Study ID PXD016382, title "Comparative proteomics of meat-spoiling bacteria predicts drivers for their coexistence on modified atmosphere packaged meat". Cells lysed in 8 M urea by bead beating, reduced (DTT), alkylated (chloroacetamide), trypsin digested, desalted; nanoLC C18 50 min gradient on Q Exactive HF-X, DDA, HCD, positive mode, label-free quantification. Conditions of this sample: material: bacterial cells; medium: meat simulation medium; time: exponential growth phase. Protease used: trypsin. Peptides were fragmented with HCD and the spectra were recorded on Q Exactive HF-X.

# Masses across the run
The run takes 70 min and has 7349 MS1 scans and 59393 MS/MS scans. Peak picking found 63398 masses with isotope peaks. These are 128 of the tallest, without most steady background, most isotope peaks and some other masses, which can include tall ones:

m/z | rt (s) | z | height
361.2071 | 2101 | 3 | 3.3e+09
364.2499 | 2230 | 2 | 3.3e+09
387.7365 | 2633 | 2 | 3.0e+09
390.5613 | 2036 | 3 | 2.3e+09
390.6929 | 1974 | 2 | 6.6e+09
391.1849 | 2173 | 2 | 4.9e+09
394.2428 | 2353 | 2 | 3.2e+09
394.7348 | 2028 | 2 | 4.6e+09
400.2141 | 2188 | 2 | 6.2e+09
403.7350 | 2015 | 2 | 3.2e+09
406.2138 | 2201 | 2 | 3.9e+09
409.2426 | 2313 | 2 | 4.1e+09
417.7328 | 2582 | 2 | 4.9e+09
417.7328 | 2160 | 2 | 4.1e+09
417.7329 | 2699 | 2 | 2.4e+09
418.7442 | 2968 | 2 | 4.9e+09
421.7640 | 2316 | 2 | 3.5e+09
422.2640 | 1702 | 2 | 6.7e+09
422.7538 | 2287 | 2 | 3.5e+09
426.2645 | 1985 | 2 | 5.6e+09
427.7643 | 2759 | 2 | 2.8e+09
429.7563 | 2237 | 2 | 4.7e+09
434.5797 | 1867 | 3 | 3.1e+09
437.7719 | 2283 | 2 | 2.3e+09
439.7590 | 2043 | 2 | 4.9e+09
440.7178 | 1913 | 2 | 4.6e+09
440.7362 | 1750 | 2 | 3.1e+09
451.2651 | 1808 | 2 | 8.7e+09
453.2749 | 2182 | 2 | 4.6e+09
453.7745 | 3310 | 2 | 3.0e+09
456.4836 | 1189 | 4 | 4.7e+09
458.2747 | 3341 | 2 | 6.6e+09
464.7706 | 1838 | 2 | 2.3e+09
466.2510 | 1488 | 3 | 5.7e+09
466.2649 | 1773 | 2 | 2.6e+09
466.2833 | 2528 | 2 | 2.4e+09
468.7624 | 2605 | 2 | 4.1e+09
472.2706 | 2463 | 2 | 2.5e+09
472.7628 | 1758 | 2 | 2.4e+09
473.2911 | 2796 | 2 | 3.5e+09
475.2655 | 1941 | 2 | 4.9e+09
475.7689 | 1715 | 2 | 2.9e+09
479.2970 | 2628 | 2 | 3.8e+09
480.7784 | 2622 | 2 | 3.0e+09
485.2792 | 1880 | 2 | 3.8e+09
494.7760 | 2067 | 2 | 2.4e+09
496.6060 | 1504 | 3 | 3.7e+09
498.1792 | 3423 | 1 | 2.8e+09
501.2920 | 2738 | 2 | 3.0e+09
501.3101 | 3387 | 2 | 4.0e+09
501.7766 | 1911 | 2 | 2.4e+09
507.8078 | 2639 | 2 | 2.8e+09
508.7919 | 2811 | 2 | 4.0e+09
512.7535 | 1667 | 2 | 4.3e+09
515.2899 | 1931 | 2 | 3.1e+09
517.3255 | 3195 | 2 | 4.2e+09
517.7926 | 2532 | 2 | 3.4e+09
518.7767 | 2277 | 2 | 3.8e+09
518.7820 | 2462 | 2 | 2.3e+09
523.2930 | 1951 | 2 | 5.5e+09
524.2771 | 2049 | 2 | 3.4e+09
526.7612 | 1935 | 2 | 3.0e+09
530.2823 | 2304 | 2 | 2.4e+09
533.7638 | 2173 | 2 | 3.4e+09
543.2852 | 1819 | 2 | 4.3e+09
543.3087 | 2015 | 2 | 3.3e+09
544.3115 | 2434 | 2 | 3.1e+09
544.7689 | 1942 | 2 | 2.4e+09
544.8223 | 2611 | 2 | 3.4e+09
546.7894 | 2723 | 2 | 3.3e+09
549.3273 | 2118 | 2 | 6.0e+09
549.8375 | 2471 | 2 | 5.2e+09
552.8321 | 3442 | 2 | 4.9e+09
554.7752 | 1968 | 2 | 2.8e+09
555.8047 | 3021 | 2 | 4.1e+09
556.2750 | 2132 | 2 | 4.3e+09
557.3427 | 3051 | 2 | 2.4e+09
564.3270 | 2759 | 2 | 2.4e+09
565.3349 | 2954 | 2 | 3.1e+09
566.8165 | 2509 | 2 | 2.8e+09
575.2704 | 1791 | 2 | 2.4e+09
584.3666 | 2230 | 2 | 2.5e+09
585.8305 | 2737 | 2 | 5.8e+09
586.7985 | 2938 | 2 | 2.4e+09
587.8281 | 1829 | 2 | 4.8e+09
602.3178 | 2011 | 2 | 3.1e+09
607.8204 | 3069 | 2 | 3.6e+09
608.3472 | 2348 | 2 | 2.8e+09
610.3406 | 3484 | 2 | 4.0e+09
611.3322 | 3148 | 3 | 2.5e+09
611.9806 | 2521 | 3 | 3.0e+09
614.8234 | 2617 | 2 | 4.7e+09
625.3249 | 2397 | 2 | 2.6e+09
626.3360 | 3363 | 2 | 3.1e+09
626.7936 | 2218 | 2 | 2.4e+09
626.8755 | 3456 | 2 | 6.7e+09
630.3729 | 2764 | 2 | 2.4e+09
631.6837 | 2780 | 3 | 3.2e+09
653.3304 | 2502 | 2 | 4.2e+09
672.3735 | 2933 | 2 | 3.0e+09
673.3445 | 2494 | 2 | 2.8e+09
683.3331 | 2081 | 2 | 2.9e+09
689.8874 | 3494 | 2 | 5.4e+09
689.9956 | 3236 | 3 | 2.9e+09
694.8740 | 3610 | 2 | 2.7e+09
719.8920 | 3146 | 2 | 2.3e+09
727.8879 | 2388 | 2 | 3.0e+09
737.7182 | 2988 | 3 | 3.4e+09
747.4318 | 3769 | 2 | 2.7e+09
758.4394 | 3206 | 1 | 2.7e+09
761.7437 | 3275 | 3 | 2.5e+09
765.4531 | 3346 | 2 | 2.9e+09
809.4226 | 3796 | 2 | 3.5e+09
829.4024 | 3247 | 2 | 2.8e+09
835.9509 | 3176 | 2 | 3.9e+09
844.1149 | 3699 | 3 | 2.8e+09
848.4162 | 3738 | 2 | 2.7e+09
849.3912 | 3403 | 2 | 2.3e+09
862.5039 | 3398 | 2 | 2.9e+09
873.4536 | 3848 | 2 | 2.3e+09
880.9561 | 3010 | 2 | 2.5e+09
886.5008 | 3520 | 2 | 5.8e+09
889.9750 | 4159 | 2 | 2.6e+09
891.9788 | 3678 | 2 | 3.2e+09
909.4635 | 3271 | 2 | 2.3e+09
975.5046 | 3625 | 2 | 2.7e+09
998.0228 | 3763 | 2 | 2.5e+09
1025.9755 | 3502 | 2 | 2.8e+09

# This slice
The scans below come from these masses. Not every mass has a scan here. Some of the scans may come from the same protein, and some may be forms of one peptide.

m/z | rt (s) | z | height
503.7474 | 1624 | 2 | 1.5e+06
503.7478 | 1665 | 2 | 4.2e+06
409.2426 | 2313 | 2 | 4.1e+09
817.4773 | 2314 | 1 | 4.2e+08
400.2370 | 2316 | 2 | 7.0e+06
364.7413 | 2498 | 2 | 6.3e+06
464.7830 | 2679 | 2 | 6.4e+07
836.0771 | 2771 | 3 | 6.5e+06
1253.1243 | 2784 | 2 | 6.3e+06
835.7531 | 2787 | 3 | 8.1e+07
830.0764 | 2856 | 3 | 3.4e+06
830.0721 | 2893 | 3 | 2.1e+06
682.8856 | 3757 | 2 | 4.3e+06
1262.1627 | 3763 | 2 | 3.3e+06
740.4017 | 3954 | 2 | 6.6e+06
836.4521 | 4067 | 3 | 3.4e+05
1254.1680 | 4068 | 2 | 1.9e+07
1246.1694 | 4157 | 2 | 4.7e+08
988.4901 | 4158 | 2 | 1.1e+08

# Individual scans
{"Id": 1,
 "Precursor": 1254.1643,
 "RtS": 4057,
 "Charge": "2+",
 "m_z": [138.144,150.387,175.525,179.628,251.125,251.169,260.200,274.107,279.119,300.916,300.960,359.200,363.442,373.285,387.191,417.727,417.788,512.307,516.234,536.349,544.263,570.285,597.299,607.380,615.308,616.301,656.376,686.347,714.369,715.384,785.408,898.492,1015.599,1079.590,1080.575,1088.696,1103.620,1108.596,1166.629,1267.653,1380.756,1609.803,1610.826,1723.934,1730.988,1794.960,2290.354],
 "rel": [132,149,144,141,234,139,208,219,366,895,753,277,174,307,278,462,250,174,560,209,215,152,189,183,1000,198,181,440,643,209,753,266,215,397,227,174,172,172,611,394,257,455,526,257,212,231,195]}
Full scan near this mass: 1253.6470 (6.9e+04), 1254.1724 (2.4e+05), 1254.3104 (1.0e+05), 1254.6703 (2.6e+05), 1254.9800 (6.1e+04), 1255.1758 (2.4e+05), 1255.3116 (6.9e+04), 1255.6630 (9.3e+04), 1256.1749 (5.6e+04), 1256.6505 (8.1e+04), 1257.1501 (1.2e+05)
Suggested sequence: ASDIEVVAINDLTSPDM[Oxidation]LAYLLK
Reliability: confident
Alternative assignments: n/a
Matched peaks: b6 615.308, b8 785.408, b7 714.369, y10 1166.629, b5 516.234, y14 1609.803, y9 1079.590, y11 1267.653, y3 373.285, b4 387.191, b9 898.492, y12 1380.756, b3 274.107, y4 536.349, y2 260.200, b6-H2O 597.299, y5 607.380, y20-H2O^2 1108.596

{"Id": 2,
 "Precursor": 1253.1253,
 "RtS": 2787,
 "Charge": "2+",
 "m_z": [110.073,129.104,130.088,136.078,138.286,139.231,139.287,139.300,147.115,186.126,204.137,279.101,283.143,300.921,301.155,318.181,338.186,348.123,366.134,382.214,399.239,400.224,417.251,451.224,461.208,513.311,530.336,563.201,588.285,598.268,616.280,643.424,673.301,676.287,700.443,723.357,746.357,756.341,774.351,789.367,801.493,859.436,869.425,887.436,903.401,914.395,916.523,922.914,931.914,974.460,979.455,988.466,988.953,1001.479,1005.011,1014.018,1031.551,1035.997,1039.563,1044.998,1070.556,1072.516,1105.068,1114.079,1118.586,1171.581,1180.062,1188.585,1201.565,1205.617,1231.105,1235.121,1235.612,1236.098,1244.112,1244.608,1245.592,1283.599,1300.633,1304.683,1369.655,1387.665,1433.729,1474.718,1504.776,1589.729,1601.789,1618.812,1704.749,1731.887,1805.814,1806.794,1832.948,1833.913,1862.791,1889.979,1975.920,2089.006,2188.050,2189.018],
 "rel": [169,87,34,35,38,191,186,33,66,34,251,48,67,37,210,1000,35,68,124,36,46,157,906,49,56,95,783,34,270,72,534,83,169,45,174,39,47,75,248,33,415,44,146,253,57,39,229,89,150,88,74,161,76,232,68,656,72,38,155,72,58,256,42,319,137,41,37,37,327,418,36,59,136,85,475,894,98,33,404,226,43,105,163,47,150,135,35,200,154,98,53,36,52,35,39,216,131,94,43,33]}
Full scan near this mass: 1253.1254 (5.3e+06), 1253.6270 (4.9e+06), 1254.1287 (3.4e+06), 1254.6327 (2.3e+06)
Suggested sequence: YDSIHGTLNAEVSSDDTGIIVNGK
Reliability: confident
Alternative assignments: n/a
Matched peaks: y3 318.181, y4 417.251, prec-NH3^2 1244.608, y5 530.336, y20^2 1014.018, b5 616.280, prec-H2O^2 1244.112, y12 1205.617, y8 801.493, b12 1300.633, b11 1201.565, y22^2 1114.079, a5 588.285, b10 1072.516, b8 887.436, y2 204.137, b7 774.351, b9 1001.479, y9 916.523, y13 1304.683, y19 1889.979, y3-NH3 301.155, y16 1618.812, y7 700.443, immonium H 110.073, b6 673.301, y14 1433.729, b19^2 988.466, y4-NH3 400.224, b16 1704.749, b18^2 931.914, y15 1504.776, b8-H2O 869.425, y11 1118.586, b15 1589.729, b19 1975.920, b3 366.134, b13 1387.665, y17 1731.887, y5-NH3 513.311, b20 2089.006, b18-H2O^2 922.914, y1-H2O 129.104, y6 643.424, b7-H2O 756.341, b19-H2O^2 979.455, y10 1031.551, b5-H2O 598.268, b20^2 1044.998, b3-H2O 348.123, y20-H2O^2 1005.011, y1 147.115, y21^2 1070.556, b17^2 903.401, b4-H2O 461.208, b17 1805.814, y18 1832.948, b2 279.101, a7 746.357, y4-H2O 399.239, a8 859.436, b21 2188.050, b13-H2O 1369.655, y22-H2O^2 1105.068, y23^2 1171.581, b20-H2O^2 1035.997, y12-NH3 1188.585, b23^2 1180.062, internal-SIH 338.186, y16-NH3 1601.789, immonium Y 136.078, y2-H2O 186.126, y1-NH3 130.088, b12-NH3 1283.599

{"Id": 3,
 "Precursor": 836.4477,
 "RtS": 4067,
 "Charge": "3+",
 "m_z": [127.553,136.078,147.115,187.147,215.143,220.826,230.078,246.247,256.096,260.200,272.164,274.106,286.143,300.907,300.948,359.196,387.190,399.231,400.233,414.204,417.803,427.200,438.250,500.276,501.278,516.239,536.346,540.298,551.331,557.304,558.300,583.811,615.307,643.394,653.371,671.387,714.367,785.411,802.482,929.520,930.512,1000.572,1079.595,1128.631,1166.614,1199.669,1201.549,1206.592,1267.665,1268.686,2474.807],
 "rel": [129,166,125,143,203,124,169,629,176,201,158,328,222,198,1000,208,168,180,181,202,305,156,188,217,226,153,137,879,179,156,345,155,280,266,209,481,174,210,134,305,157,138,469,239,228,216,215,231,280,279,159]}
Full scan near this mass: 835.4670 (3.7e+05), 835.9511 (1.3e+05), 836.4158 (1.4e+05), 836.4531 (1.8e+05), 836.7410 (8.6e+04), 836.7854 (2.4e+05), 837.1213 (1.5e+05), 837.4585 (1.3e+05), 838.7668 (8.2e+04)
The same neutral mass as scan 1, at another charge and at about the same time. The peaks in common include that scan's b6, b7, b8, y2, y4, y9, y10 and y11.
Suggested sequence: ASDIEVVAINDLTSPDM[Oxidation]LAYLLK
Reliability: confident
Alternative assignments: n/a
Matched peaks: y9^2 540.298, y9 1079.595, b3 274.106, y11 1267.665, b6 615.307, y10 1166.614, internal-TSP 286.143, b8 785.411, a4 359.196, internal-AIND 414.204, y2 260.200, b3-H2O 256.096, b7 714.367, b4 387.190, immonium Y 136.078, y10^2 583.811, b5 516.239, y3^2 187.147, y4 536.346, y1 147.115

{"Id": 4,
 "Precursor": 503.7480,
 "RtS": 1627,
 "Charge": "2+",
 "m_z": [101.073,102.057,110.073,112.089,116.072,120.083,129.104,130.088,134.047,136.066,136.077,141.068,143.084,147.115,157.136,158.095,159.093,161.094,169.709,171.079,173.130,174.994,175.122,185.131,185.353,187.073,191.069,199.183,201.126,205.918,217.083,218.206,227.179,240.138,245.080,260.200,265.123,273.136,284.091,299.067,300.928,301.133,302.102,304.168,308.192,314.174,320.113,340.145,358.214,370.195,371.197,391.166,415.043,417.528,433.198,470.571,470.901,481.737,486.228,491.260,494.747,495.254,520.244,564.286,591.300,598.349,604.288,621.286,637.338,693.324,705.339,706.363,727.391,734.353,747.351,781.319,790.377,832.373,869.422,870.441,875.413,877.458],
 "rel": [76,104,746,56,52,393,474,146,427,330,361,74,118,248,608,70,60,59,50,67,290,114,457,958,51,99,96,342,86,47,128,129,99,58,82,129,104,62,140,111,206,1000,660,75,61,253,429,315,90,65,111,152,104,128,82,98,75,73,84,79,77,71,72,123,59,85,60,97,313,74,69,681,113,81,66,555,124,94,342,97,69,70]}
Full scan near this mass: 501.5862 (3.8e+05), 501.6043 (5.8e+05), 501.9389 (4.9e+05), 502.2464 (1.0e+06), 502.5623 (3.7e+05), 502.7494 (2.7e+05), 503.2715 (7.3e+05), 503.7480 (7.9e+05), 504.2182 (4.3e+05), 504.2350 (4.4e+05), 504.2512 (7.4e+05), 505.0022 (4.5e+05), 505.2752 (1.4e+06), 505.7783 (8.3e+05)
Suggested sequence: HYS[Dehydrated]VYAER
Reliability: fairly confident
Alternative assignments: n/a
Matched peaks: b2 301.133, immonium H 110.073, y6 706.363, y1 175.122, immonium Y 136.077, y7 869.422, y5 637.338, immonium E 102.057, b7 832.373, prec-H2O^2 494.747, y2 304.168, y1-NH3 158.095, a2 273.136, immonium R-NH3 112.089

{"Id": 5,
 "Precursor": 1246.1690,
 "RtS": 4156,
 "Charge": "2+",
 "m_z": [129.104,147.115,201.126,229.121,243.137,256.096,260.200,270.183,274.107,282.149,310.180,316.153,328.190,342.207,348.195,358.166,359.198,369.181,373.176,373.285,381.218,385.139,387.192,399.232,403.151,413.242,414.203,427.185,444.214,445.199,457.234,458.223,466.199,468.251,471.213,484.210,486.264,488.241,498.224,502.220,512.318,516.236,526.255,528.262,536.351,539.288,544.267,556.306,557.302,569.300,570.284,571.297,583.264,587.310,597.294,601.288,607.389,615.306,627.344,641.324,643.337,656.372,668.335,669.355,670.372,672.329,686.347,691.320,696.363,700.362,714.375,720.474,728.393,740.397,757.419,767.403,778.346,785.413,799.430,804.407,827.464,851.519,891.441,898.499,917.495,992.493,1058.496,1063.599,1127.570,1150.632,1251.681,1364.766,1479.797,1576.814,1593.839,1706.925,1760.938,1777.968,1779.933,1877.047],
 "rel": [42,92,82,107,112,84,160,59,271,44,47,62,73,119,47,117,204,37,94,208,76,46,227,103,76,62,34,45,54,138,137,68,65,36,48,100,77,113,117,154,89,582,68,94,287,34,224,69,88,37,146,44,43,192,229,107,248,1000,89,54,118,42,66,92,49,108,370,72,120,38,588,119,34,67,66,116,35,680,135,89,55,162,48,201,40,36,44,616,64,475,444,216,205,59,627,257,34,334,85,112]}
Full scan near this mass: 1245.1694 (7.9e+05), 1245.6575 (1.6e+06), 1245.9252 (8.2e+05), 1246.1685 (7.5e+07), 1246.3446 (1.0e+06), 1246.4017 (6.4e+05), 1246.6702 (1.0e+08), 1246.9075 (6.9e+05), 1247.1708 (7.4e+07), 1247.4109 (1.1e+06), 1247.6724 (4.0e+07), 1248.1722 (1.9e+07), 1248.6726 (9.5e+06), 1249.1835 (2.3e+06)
Against scan 1, this peptide measures about 15.99 Da lighter. Shared peaks include scan 1's b6, b7, b8, b9, y2, y3, y4 and y5. Shifted by that mass: scan 1's y9 to 1063.599, y10 to 1150.632, y11 to 1251.681, y12 to 1364.766, y14 to 1593.839.
Suggested sequence: ASDIEVVAINDLTSPDMLAYLLK
Reliability: confident
Alternative assignments: n/a
Matched peaks: b6 615.306, b8 785.413, y14 1593.839, y9 1063.599, b7 714.375, b5 516.236, y10 1150.632, y11 1251.681, y16 1777.968, y4 536.351, b3 274.107, y15 1706.925, y5 607.389, b6-H2O 597.294, b4 387.192, y12 1364.766, y3 373.285, y13 1479.797, a4 359.198, b9 898.499, a6 587.310, y7 851.519, y2 260.200, internal-SDIE 445.199, internal-DIEV 457.234, b7-H2O 696.363, internal-IEV 342.207, y6 720.474, internal-DIE 358.166, b5-H2O 498.224, b8-H2O 767.403, a5 488.241, y17 1877.047, internal-IE 243.137, internal-DI 229.121, internal-EVVA 399.232, y1 147.115, b3-H2O 256.096, internal-DI-CO 201.126, internal-EVV 328.190, internal-PDMLAY 691.320, y13^2 740.397, a8 757.419, b11 1127.570, internal-SDI 316.153, internal-VVA 270.183, y14-NH3 1576.814, internal-NDLT 444.214, internal-LAY 348.195, internal-EVV-H2O 310.180, y1-H2O 129.104, b4-H2O 369.181, internal-AIND 414.203, y16-NH3 1760.938

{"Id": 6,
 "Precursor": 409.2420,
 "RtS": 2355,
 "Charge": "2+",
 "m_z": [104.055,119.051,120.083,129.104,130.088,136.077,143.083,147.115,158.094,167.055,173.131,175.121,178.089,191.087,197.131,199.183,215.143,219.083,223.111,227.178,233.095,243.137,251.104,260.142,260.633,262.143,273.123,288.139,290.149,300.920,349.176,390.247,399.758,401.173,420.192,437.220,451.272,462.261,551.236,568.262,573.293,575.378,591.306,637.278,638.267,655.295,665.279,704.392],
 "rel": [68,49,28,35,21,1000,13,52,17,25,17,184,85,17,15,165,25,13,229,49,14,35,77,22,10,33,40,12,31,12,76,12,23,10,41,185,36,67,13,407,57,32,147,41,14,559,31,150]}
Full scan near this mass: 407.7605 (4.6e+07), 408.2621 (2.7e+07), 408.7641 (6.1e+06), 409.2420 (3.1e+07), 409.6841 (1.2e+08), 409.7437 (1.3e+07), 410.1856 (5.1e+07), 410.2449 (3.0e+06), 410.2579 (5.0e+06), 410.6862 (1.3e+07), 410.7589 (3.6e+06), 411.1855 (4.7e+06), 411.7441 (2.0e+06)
Suggested sequence: ILELSDK
Reliability: confident
Alternative assignments: n/a
Matched peaks: a2 199.183, y6 704.392, y5 591.306, y3 349.176, y4 462.261, y5-H2O 573.293, y1 147.115, b2 227.178, y1-H2O 129.104, y2 262.143, y1-NH3 130.088

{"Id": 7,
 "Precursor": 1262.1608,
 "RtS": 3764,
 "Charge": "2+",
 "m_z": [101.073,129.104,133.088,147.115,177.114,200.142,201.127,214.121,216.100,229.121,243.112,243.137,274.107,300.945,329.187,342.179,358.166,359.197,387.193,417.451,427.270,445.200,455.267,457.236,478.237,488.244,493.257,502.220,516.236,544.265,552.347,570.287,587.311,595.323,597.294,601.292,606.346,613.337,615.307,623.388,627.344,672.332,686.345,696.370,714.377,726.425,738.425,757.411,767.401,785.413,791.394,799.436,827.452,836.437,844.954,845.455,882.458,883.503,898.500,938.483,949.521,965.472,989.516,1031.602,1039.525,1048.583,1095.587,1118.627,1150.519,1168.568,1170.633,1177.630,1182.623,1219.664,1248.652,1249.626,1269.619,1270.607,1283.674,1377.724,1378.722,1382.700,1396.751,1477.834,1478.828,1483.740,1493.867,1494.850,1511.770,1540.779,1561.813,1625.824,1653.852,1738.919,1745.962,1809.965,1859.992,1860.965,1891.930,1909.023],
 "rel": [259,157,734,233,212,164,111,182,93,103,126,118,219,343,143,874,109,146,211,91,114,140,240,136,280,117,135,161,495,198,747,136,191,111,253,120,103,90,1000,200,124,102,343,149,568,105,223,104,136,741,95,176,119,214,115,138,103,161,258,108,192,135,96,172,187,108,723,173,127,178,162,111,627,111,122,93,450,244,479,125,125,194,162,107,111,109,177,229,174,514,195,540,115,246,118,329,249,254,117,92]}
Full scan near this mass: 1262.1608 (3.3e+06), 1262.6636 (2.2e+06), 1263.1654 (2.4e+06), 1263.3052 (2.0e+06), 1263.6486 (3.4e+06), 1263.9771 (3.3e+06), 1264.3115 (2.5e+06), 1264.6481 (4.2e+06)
Against scan 5, this peptide measures about 31.98 Da heavier. Recurring here: scan 5's b3, b4, b5, b6, b7, b8, b9 and y1. Shifted by that mass: scan 5's y7 to 883.503, y9 to 1095.587, y10 to 1182.623, y11 to 1283.674, y12 to 1396.751.
Suggested sequence: ASDIEVVAINDLTSPDM[Dioxidation]LAYLLK
Reliability: fairly confident
Alternative assignments: n/a
Matched peaks: b6 615.307, b8 785.413, y9 1095.587, y10 1182.623, b7 714.377, y14 1625.824, b5 516.236, y11 1283.674, y16 1809.965, b9 898.500, b6-H2O 597.294, y15 1738.919, y1 147.115, b3 274.107, b4 387.193, a6 587.311, y13 1511.770, y12 1396.751, y7 883.503, y1-H2O 129.104, b7-H2O 696.370, a4 359.197, internal-SDIE 445.200, internal-DIEV 457.236, b8-H2O 767.401, a5 488.244, internal-DIE 358.166, y17 1909.023

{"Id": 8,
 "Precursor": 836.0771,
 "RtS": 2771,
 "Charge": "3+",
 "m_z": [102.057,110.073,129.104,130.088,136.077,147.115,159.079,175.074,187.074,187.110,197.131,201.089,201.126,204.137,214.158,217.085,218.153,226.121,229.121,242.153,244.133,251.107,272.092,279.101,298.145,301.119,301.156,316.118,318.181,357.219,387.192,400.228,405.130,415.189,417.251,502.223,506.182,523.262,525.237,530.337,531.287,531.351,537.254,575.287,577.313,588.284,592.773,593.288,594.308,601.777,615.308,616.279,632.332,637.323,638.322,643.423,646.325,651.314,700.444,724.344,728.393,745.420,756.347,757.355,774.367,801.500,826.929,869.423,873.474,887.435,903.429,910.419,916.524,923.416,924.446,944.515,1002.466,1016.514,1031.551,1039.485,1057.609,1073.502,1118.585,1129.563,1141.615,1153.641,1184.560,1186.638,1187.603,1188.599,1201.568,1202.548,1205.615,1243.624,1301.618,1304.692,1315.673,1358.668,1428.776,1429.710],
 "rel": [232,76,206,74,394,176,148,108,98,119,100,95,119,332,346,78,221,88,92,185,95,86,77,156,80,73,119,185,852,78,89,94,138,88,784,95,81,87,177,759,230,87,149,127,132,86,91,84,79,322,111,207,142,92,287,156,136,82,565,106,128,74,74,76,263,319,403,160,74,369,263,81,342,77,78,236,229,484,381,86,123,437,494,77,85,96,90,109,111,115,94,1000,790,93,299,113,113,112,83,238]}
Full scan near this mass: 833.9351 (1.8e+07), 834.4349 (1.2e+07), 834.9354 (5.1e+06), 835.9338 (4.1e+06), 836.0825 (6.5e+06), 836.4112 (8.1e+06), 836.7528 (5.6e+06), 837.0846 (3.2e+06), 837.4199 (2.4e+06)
Compared with scan 2, the neutral mass is about 0.97 Da heavier. Recurring here: scan 2's y6, y7, y8, y9, y10, y11, y12 and y13. Moved by the same mass: that scan's b9 to 1002.466, b10 to 1073.502, b11 to 1202.548, b12 to 1301.618.
Suggested sequence: YDSIHGTLN[Deamidated]AEVSSDDTGIIVNGK
Reliability: confident
Alternative assignments: n/a
Matched peaks: b11 1202.548, y3 318.181, y12 1205.615, y4 417.251, y5 530.337, y7 700.444, y11 1118.585, b10 1073.502, immonium Y 136.077, y10 1031.551, b8 887.435, y9 916.524, y2 204.137, b11^2 601.777, y8 801.500, b12 1301.618, immonium E 102.057, b9 1002.466, b5 616.279, y1-H2O 129.104, internal-N[Deamidated]AE 316.118, y1 147.115, b8-H2O 869.423, y6 643.423, b2 279.101, b10^2 537.254, internal-GT 159.079, internal-SSDD 405.130, y2-NH3 187.110, internal-SI 201.126, y3-NH3 301.156, y12-NH3 1188.599, y13 1304.692, y12-H2O 1187.603, internal-SS 175.074, internal-N[Deamidated]A 187.074, internal-AE 201.089, y4-NH3 400.228, internal-LN[Deamidated] 229.121, b11-H2O^2 592.773, internal-GTLN[Deamidated] 387.192, internal-N[Deamidated]AEV 415.189, a2 251.107, a5 588.284, b12^2 651.314, y12-H2O^2 594.308, internal-DT 217.085, immonium H 110.073, b7-H2O 756.347, y1-NH3 130.088

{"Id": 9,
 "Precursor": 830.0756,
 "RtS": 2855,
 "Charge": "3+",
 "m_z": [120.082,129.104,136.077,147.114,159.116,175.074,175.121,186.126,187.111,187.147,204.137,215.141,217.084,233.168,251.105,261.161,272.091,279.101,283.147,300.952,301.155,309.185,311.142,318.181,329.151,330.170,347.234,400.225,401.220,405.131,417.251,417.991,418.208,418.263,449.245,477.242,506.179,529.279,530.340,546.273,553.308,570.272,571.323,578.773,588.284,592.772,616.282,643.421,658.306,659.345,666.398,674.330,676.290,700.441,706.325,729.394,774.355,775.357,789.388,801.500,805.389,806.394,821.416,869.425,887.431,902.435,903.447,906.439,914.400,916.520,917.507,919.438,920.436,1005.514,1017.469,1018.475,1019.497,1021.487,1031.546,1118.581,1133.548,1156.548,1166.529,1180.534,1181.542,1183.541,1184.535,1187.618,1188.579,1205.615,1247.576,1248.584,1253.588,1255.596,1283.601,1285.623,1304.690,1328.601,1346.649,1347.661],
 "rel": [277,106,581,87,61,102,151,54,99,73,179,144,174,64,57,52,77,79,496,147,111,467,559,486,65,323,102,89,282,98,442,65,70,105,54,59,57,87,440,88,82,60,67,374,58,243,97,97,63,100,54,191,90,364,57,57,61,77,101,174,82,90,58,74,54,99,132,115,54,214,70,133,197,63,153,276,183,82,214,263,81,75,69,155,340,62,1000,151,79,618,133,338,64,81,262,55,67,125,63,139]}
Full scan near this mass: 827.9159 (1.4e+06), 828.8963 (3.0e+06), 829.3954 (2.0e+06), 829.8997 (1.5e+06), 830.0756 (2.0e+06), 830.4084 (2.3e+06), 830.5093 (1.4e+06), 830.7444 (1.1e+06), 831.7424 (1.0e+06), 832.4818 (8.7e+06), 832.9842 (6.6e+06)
Relative to scan 2, this peptide measures about 17.03 Da lighter. Shared peaks include that scan's y6, y7, y8, y9, y10, y11, y12 and y13. Moved by the same mass: that scan's b11 to 1184.535, b12 to 1283.601.
Suggested sequence: YDSIHGTLN[Ammonia-loss]AEVSSDDTGIIVNGK
Reliability: leaning
Alternative assignments: n/a
Matched peaks: b11 1184.535, y12 1205.615, immonium Y 136.077, y3 318.181, y4 417.251, y5 530.340, y7 700.441, y11 1118.581, b12 1283.601, b11^2 592.772, y9 916.520, y10 1031.546, y2 204.137, y8 801.500, internal-DT 217.084, internal-TL 215.141, y3-NH3 301.155, y1-H2O 129.104, internal-SS 175.074, y2-NH3 187.111, internal-SSDD 405.131, b5 616.282, y6 643.421, y4-NH3 400.225, y1 147.114, b2 279.101, y12-NH3 1188.579, a11 1156.548, b8-H2O 869.425, internal-TL-CO 187.147, b11-H2O 1166.529, y13 1304.690, b7 774.355, a5 588.284, a2 251.105, y2-H2O 186.126, b8 887.431, b18-H2O^2 914.400

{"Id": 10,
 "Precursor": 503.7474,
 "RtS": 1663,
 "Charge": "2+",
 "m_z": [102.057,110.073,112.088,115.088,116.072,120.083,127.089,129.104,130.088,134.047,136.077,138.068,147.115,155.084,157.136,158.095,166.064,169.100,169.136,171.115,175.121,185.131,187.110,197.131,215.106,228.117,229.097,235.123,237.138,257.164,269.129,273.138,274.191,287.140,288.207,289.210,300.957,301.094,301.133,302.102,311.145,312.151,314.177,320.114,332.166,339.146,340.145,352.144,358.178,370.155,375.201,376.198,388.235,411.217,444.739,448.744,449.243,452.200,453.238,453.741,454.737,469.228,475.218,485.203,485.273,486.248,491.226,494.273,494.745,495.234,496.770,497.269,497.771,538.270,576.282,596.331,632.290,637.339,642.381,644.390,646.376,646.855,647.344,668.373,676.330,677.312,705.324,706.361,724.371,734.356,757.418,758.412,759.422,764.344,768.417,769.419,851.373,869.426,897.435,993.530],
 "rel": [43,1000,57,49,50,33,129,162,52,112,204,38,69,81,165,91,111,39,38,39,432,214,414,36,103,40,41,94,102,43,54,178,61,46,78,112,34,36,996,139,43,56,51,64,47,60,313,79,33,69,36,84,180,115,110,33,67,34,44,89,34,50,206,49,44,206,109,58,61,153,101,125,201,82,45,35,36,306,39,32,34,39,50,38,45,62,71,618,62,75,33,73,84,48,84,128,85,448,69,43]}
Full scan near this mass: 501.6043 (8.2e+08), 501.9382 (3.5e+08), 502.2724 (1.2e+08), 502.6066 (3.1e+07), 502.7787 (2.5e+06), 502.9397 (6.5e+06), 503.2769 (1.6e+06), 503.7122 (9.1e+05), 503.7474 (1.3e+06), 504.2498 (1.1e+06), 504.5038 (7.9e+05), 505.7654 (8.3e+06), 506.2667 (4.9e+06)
The same precursor as scan 4. Shared peaks include scan 4's b2, y1, y5, y6 and y7.
Suggested sequence: HYS[Dehydrated]VYAER
Reliability: fairly confident
Alternative assignments: n/a
Matched peaks: immonium H 110.073, b2 301.133, y6 706.361, y7 869.426, y1 175.121, y5 637.339, immonium Y 136.077, a2 273.138, prec-NH3^2 495.234, y1-NH3 158.095, y4 538.270, b3-H2O 352.144, b3 370.155, prec-H2O^2 494.745, immonium R-NH3 112.088, b4 469.228, internal-YS[Dehydrated]V 332.166, y2-NH3 287.140, immonium E 102.057, internal-S[Dehydrated]V 169.100, b5 632.290, y3 375.201, y3-NH3 358.178

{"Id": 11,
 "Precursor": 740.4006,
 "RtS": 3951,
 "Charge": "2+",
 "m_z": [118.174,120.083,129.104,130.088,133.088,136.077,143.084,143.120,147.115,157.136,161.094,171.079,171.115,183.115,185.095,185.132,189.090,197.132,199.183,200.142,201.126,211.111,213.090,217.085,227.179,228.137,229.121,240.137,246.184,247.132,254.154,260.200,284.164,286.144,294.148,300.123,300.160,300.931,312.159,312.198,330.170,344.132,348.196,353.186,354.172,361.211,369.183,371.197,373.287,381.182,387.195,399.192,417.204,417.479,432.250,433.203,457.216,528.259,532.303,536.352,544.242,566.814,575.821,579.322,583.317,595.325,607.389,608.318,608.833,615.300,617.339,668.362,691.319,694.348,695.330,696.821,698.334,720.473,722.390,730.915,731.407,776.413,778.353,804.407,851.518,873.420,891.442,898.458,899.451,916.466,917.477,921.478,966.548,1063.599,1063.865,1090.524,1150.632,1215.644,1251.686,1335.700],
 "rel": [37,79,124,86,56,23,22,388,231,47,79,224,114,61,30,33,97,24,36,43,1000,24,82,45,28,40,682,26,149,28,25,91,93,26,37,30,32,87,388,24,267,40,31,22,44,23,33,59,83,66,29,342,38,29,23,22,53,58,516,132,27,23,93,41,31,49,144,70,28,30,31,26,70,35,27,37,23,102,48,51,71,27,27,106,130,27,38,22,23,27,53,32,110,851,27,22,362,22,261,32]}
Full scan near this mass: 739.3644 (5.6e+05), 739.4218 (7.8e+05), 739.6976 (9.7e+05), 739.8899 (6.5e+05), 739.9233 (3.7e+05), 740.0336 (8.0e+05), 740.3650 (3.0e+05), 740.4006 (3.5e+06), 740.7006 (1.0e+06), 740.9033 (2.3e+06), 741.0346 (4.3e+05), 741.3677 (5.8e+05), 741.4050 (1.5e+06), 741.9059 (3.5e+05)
Relative to scan 5, the neutral mass is about 1011.54 Da lighter. Shared peaks include that scan's y3, y4, y5, y6, y7, y9, y10 and y11.
Suggested sequence: DLTSPDMLAYLLK
Reliability: confident
Alternative assignments: n/a
Matched peaks: a2 201.126, y9 1063.599, b2 229.121, y9^2 532.303, b3-H2O 312.159, y10 1150.632, b4-H2O 399.192, b3 330.170, y11 1251.686, y1 147.115, internal-TS-H2O 171.079, y5 607.389, y4 536.352, y7 851.518, y1-H2O 129.104, y8 966.548, y6 720.473, internal-TS 189.090, y10^2 575.821, y2 260.200, y1-NH3 130.088, y3 373.287, internal-PD 213.090, internal-TS-CO 161.094, internal-PDMLAY 691.319, internal-PDMLA 528.259, internal-PDML 457.216, internal-LA-CO 157.136, internal-PDM 344.132, b4 417.204, internal-LL-CO 199.183, internal-LA 185.132, internal-LAY 348.196, y11-H2O^2 617.339, internal-SP 185.095, internal-SPD 300.123, internal-LL 227.179, b8 873.420, internal-TSP 286.144, b2-H2O 211.111, immonium Y 136.077, y10-H2O^2 566.814

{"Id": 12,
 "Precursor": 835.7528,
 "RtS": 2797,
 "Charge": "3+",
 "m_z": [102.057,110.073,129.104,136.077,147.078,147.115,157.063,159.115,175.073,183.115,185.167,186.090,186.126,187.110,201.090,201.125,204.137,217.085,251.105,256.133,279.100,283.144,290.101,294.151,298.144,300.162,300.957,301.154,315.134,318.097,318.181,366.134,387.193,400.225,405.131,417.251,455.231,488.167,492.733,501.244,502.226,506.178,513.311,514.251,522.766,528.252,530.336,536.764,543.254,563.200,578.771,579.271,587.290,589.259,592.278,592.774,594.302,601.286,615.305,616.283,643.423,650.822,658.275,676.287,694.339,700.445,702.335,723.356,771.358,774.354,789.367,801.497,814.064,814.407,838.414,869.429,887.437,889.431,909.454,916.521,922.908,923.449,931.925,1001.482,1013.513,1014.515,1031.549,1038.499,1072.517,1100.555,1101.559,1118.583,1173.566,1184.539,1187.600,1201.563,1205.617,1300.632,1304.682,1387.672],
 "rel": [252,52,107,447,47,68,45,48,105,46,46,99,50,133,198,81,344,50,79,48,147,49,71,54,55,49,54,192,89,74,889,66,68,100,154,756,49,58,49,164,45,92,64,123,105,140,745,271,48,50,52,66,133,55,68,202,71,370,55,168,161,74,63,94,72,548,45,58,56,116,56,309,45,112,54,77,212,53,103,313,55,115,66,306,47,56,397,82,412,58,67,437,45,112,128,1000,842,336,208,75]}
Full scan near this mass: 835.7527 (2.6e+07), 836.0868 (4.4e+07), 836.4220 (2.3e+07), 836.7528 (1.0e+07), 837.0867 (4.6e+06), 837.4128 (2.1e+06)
The same neutral mass as scan 2, at another charge and at about the same time. Recurring here: that scan's y6, y7, y8, y9, y10, y11, y12 and y13.
Suggested sequence: YDSIHGTLNAEVSSDDTGIIVNGK
Reliability: confident
Alternative assignments: n/a
Matched peaks: b11 1201.563, y3 318.181, y12 1205.617, y4 417.251, y5 530.336, y7 700.445, immonium Y 136.077, y11 1118.583, b10 1072.517, y10 1031.549, b11^2 601.286, y2 204.137, b12 1300.632, y9 916.521, y8 801.497, b9 1001.482, b10^2 536.764, immonium E 102.057, b8 887.437, y13 1304.682, b11-NH3^2 592.774, internal-AE 201.090, y3-NH3 301.154, b5 616.283, b9^2 501.244, y6 643.423, internal-SSDD 405.131, b2 279.100, b10-NH3^2 528.252, y2-NH3 187.110, y12-H2O 1187.600, b7 774.354, b11-NH3 1184.539, y1-H2O 129.104, internal-SS 175.073, y4-NH3 400.225, internal-NA 186.090, internal-NAE 315.134, internal-SI 201.125, a2 251.105, b8-H2O 869.429, b13 1387.672, b12^2 650.822, internal-SDD 318.097, b13^2 694.339, internal-SSD 290.101, y12-H2O^2 594.302, b11-H2O^2 592.278, internal-AEVS 387.193, y1 147.115, y11-NH3 1101.559, b3 366.134, b18^2 931.925, y5-NH3 513.311, y10-NH3 1014.515, b18-H2O^2 922.908, immonium H 110.073, y2-H2O 186.126, internal-DT 217.085, b9-NH3^2 492.733, internal-AEV 300.162, internal-SS-CO 147.078, internal-SI-H2O 183.115, a11 1173.566, internal-SS-H2O 157.063

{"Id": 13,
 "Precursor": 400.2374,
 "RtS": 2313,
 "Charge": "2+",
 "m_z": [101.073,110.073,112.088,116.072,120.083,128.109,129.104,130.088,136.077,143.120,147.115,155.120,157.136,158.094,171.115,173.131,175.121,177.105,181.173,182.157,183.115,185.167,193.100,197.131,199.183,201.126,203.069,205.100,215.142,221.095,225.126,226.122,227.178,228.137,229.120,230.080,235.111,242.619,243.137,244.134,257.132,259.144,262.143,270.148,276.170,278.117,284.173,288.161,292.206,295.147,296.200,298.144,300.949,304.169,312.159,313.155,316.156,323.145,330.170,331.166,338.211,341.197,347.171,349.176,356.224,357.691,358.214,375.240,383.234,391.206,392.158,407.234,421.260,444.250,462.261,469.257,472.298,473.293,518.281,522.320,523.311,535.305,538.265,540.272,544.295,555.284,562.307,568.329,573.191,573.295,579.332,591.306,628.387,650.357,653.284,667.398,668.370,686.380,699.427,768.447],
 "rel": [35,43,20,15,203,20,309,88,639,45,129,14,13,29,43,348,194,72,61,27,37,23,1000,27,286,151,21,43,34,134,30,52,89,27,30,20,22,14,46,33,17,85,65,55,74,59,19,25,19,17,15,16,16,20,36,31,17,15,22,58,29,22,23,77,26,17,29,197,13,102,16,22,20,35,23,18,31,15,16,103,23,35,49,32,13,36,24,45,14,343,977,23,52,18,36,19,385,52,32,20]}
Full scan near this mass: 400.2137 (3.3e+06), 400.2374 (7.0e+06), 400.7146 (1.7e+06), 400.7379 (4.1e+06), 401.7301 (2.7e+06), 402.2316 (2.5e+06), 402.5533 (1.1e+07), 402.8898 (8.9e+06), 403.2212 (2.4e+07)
Against scan 6, the neutral mass is about 18.01 Da lighter. Recurring here: scan 6's b2, y1, y2, y3 and y4. Moved by the same mass: that scan's y5 to 573.295, y6 to 686.380.
Suggested sequence: ILE[Dehydrated]LSDK
Reliability: tentative
Alternative assignments: ILELS[Dehydrated]DK - doubtful; ILELSD[Dehydrated]K - doubtful
The doubt is over which residue is modified.
Matched peaks, taking the likeliest candidate: y6-H2O 668.370, y5 573.295, y1-H2O 129.104, a2 199.183, y1 147.115, b2 227.178, y1-NH3 130.088, y3 349.176, y2 262.143, y3-H2O 331.166, y6 686.380, internal-E[Dehydrated]LS 312.159, y5-H2O 555.284, y4-H2O 444.250, y2-H2O 244.134, b3 338.211, y4 462.261, internal-LSD 316.156, internal-LSD-H2O 298.144

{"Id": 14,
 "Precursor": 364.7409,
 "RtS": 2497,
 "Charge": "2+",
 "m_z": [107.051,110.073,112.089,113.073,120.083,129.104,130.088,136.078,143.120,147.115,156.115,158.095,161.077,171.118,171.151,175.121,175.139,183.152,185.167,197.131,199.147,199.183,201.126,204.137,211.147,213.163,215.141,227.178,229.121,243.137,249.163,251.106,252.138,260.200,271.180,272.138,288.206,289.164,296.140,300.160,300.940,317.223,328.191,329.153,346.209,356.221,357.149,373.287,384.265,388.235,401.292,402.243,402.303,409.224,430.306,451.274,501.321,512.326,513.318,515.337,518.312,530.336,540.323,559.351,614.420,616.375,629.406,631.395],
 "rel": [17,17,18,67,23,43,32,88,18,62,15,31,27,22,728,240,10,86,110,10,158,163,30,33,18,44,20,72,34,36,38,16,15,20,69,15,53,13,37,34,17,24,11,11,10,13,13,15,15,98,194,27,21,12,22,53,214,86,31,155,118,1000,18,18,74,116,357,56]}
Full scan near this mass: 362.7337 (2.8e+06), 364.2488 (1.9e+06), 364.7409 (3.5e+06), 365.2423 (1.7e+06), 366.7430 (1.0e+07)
Suggested sequence: no confident match

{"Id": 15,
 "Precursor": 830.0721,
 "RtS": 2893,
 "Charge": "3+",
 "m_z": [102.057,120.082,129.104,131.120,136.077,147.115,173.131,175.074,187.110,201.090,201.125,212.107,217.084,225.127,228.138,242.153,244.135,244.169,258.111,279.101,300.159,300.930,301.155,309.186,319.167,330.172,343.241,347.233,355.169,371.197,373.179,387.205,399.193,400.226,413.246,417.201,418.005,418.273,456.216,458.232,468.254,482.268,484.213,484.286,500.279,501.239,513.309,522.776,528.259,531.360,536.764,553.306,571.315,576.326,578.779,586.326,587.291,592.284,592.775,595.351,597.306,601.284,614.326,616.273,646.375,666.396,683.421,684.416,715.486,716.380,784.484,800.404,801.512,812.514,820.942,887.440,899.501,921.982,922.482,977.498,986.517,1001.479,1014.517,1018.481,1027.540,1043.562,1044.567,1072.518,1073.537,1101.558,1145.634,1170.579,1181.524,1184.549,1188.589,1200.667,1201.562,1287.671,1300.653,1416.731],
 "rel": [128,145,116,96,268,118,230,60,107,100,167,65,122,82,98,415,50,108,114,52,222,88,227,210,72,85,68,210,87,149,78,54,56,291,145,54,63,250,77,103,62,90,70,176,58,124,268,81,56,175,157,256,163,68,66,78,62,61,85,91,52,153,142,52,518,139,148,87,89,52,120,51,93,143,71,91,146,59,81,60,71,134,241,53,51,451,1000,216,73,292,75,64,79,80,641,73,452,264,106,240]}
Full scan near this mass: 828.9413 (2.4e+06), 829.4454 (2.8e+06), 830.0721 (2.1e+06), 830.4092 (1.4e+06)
Relative to scan 2, this peptide measures about 17.04 Da lighter. Shared peaks include that scan's b2, b5, b8, b9, b10, b11 and y1. Moved by the same mass: scan 2's y9 to 899.501, y10 to 1014.517, y11 to 1101.558, y12 to 1188.589.
Suggested sequence: YDSIHGTLNAEVSSDDTGIIVN[Ammonia-loss]GK
Reliability: leaning
Alternative assignments: n/a
Matched peaks: y12 1188.589, b11 1201.562, y11 1101.558, y4 400.226, immonium Y 136.077, y5 513.309, y13 1287.671, y10 1014.517, y3 301.155, internal-AEV 300.159, b10 1072.518, b10^2 536.764, b11^2 601.284, y7 683.421, y9 899.501, y7-NH3 666.396, b9 1001.479, immonium E 102.057, b9^2 501.239, y1 147.115, y1-H2O 129.104, y2-NH3 187.110, b8 887.440, b11-NH3^2 592.775, b11-NH3 1184.549, y12-H2O 1170.579, b11-H2O^2 592.284, b2 279.101, b5 616.273

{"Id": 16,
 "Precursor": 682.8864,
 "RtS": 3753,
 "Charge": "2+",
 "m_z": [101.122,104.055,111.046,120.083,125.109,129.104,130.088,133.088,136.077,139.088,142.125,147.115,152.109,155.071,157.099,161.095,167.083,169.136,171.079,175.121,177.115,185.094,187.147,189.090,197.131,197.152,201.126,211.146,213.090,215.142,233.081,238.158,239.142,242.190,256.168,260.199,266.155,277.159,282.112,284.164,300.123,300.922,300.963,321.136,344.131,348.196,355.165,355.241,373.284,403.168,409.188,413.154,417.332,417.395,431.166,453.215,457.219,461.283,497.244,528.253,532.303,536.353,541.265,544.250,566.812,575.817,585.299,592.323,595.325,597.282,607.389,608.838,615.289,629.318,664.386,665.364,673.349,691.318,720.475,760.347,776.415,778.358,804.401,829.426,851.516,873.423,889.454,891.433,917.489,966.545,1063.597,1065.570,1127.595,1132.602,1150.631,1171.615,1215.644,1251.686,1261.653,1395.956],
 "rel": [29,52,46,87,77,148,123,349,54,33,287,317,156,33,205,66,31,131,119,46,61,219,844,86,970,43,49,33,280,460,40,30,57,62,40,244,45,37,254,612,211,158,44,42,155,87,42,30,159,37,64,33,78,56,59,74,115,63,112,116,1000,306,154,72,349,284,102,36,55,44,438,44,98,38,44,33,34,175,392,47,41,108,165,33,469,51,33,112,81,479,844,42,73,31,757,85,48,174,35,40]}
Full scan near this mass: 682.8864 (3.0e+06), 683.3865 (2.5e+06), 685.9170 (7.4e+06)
Against scan 11, the neutral mass is about 115.03 Da lighter. Shared peaks include that scan's y6, y7, y8, y9, y9^2, y10, y10^2 and y11. Shifted by that mass: scan 11's b3 to 215.142 (b2 here).
Suggested sequence: LTSPDMLAYLLK
Reliability: confident
Alternative assignments: n/a
Matched peaks: y9^2 532.303, b2-H2O 197.131, a2 187.147, y9 1063.597, y10 1150.631, b3-H2O 284.164, y8 966.545, y7 851.516, b2 215.142, y5 607.389, y6 720.475, y10-H2O^2 566.812, y1 147.115, y4 536.353, y10^2 575.817, internal-PD 213.090, internal-SPD-H2O 282.112, y2 260.199, internal-SP 185.094, internal-SPD 300.123, internal-SP-CO 157.099, internal-PDMLAY 691.318, y11 1251.686, y3 373.284, internal-PDM 344.131, y1-H2O 129.104, y1-NH3 130.088, internal-TS-H2O 171.079, internal-PDMLA 528.253, internal-PDML 457.219, internal-LAY 348.196, internal-TS 189.090, internal-TS-CO 161.095, internal-LAYL 461.283, y2-H2O 242.190, internal-SPDM 431.166, immonium Y 136.077, immonium M 104.055, internal-YL 277.159, b8 829.426, internal-SP-H2O 167.083

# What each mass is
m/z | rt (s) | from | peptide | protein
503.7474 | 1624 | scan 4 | HYS[Dehydrated]VYAER | gap
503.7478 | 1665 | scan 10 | HYS[Dehydrated]VYAER | gap
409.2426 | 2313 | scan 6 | ILELSDK | gap
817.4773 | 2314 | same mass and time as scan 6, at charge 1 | ILELSDK | gap
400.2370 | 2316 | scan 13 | ILE[Dehydrated]LSDK (site uncertain) | gap
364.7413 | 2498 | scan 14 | no label | -
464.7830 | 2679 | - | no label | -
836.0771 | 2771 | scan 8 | YDSIHGTLN[Deamidated]AEVSSDDTGIIVNGK | gap
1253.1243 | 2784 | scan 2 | YDSIHGTLNAEVSSDDTGIIVNGK | gap
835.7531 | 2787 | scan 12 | YDSIHGTLNAEVSSDDTGIIVNGK | gap
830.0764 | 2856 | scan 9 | YDSIHGTLN[Ammonia-loss]AEVSSDDTGIIVNGK (uncertain) | gap, if the peptide is right
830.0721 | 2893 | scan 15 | YDSIHGTLNAEVSSDDTGIIVN[Ammonia-loss]GK (uncertain) | gap, if the peptide is right
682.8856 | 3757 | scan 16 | LTSPDMLAYLLK | gap
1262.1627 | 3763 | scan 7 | ASDIEVVAINDLTSPDM[Dioxidation]LAYLLK | gap
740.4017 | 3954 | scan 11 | DLTSPDMLAYLLK | gap
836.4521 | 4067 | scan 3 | ASDIEVVAINDLTSPDM[Oxidation]LAYLLK | gap
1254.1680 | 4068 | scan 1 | ASDIEVVAINDLTSPDM[Oxidation]LAYLLK | gap
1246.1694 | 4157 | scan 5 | ASDIEVVAINDLTSPDMLAYLLK | gap
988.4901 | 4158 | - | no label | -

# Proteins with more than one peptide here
- Scans 1, 2, 3, 4, 5, 6, 7, 8, 10, 11, 12, 13 and 16: 6 peptides of Glyceraldehyde-3-phosphate dehydrogenase (gap, A0A9Q3XSZ6). These scans cover residues 21-82 of its 338 residues. Scans 9 and 15 may belong here too.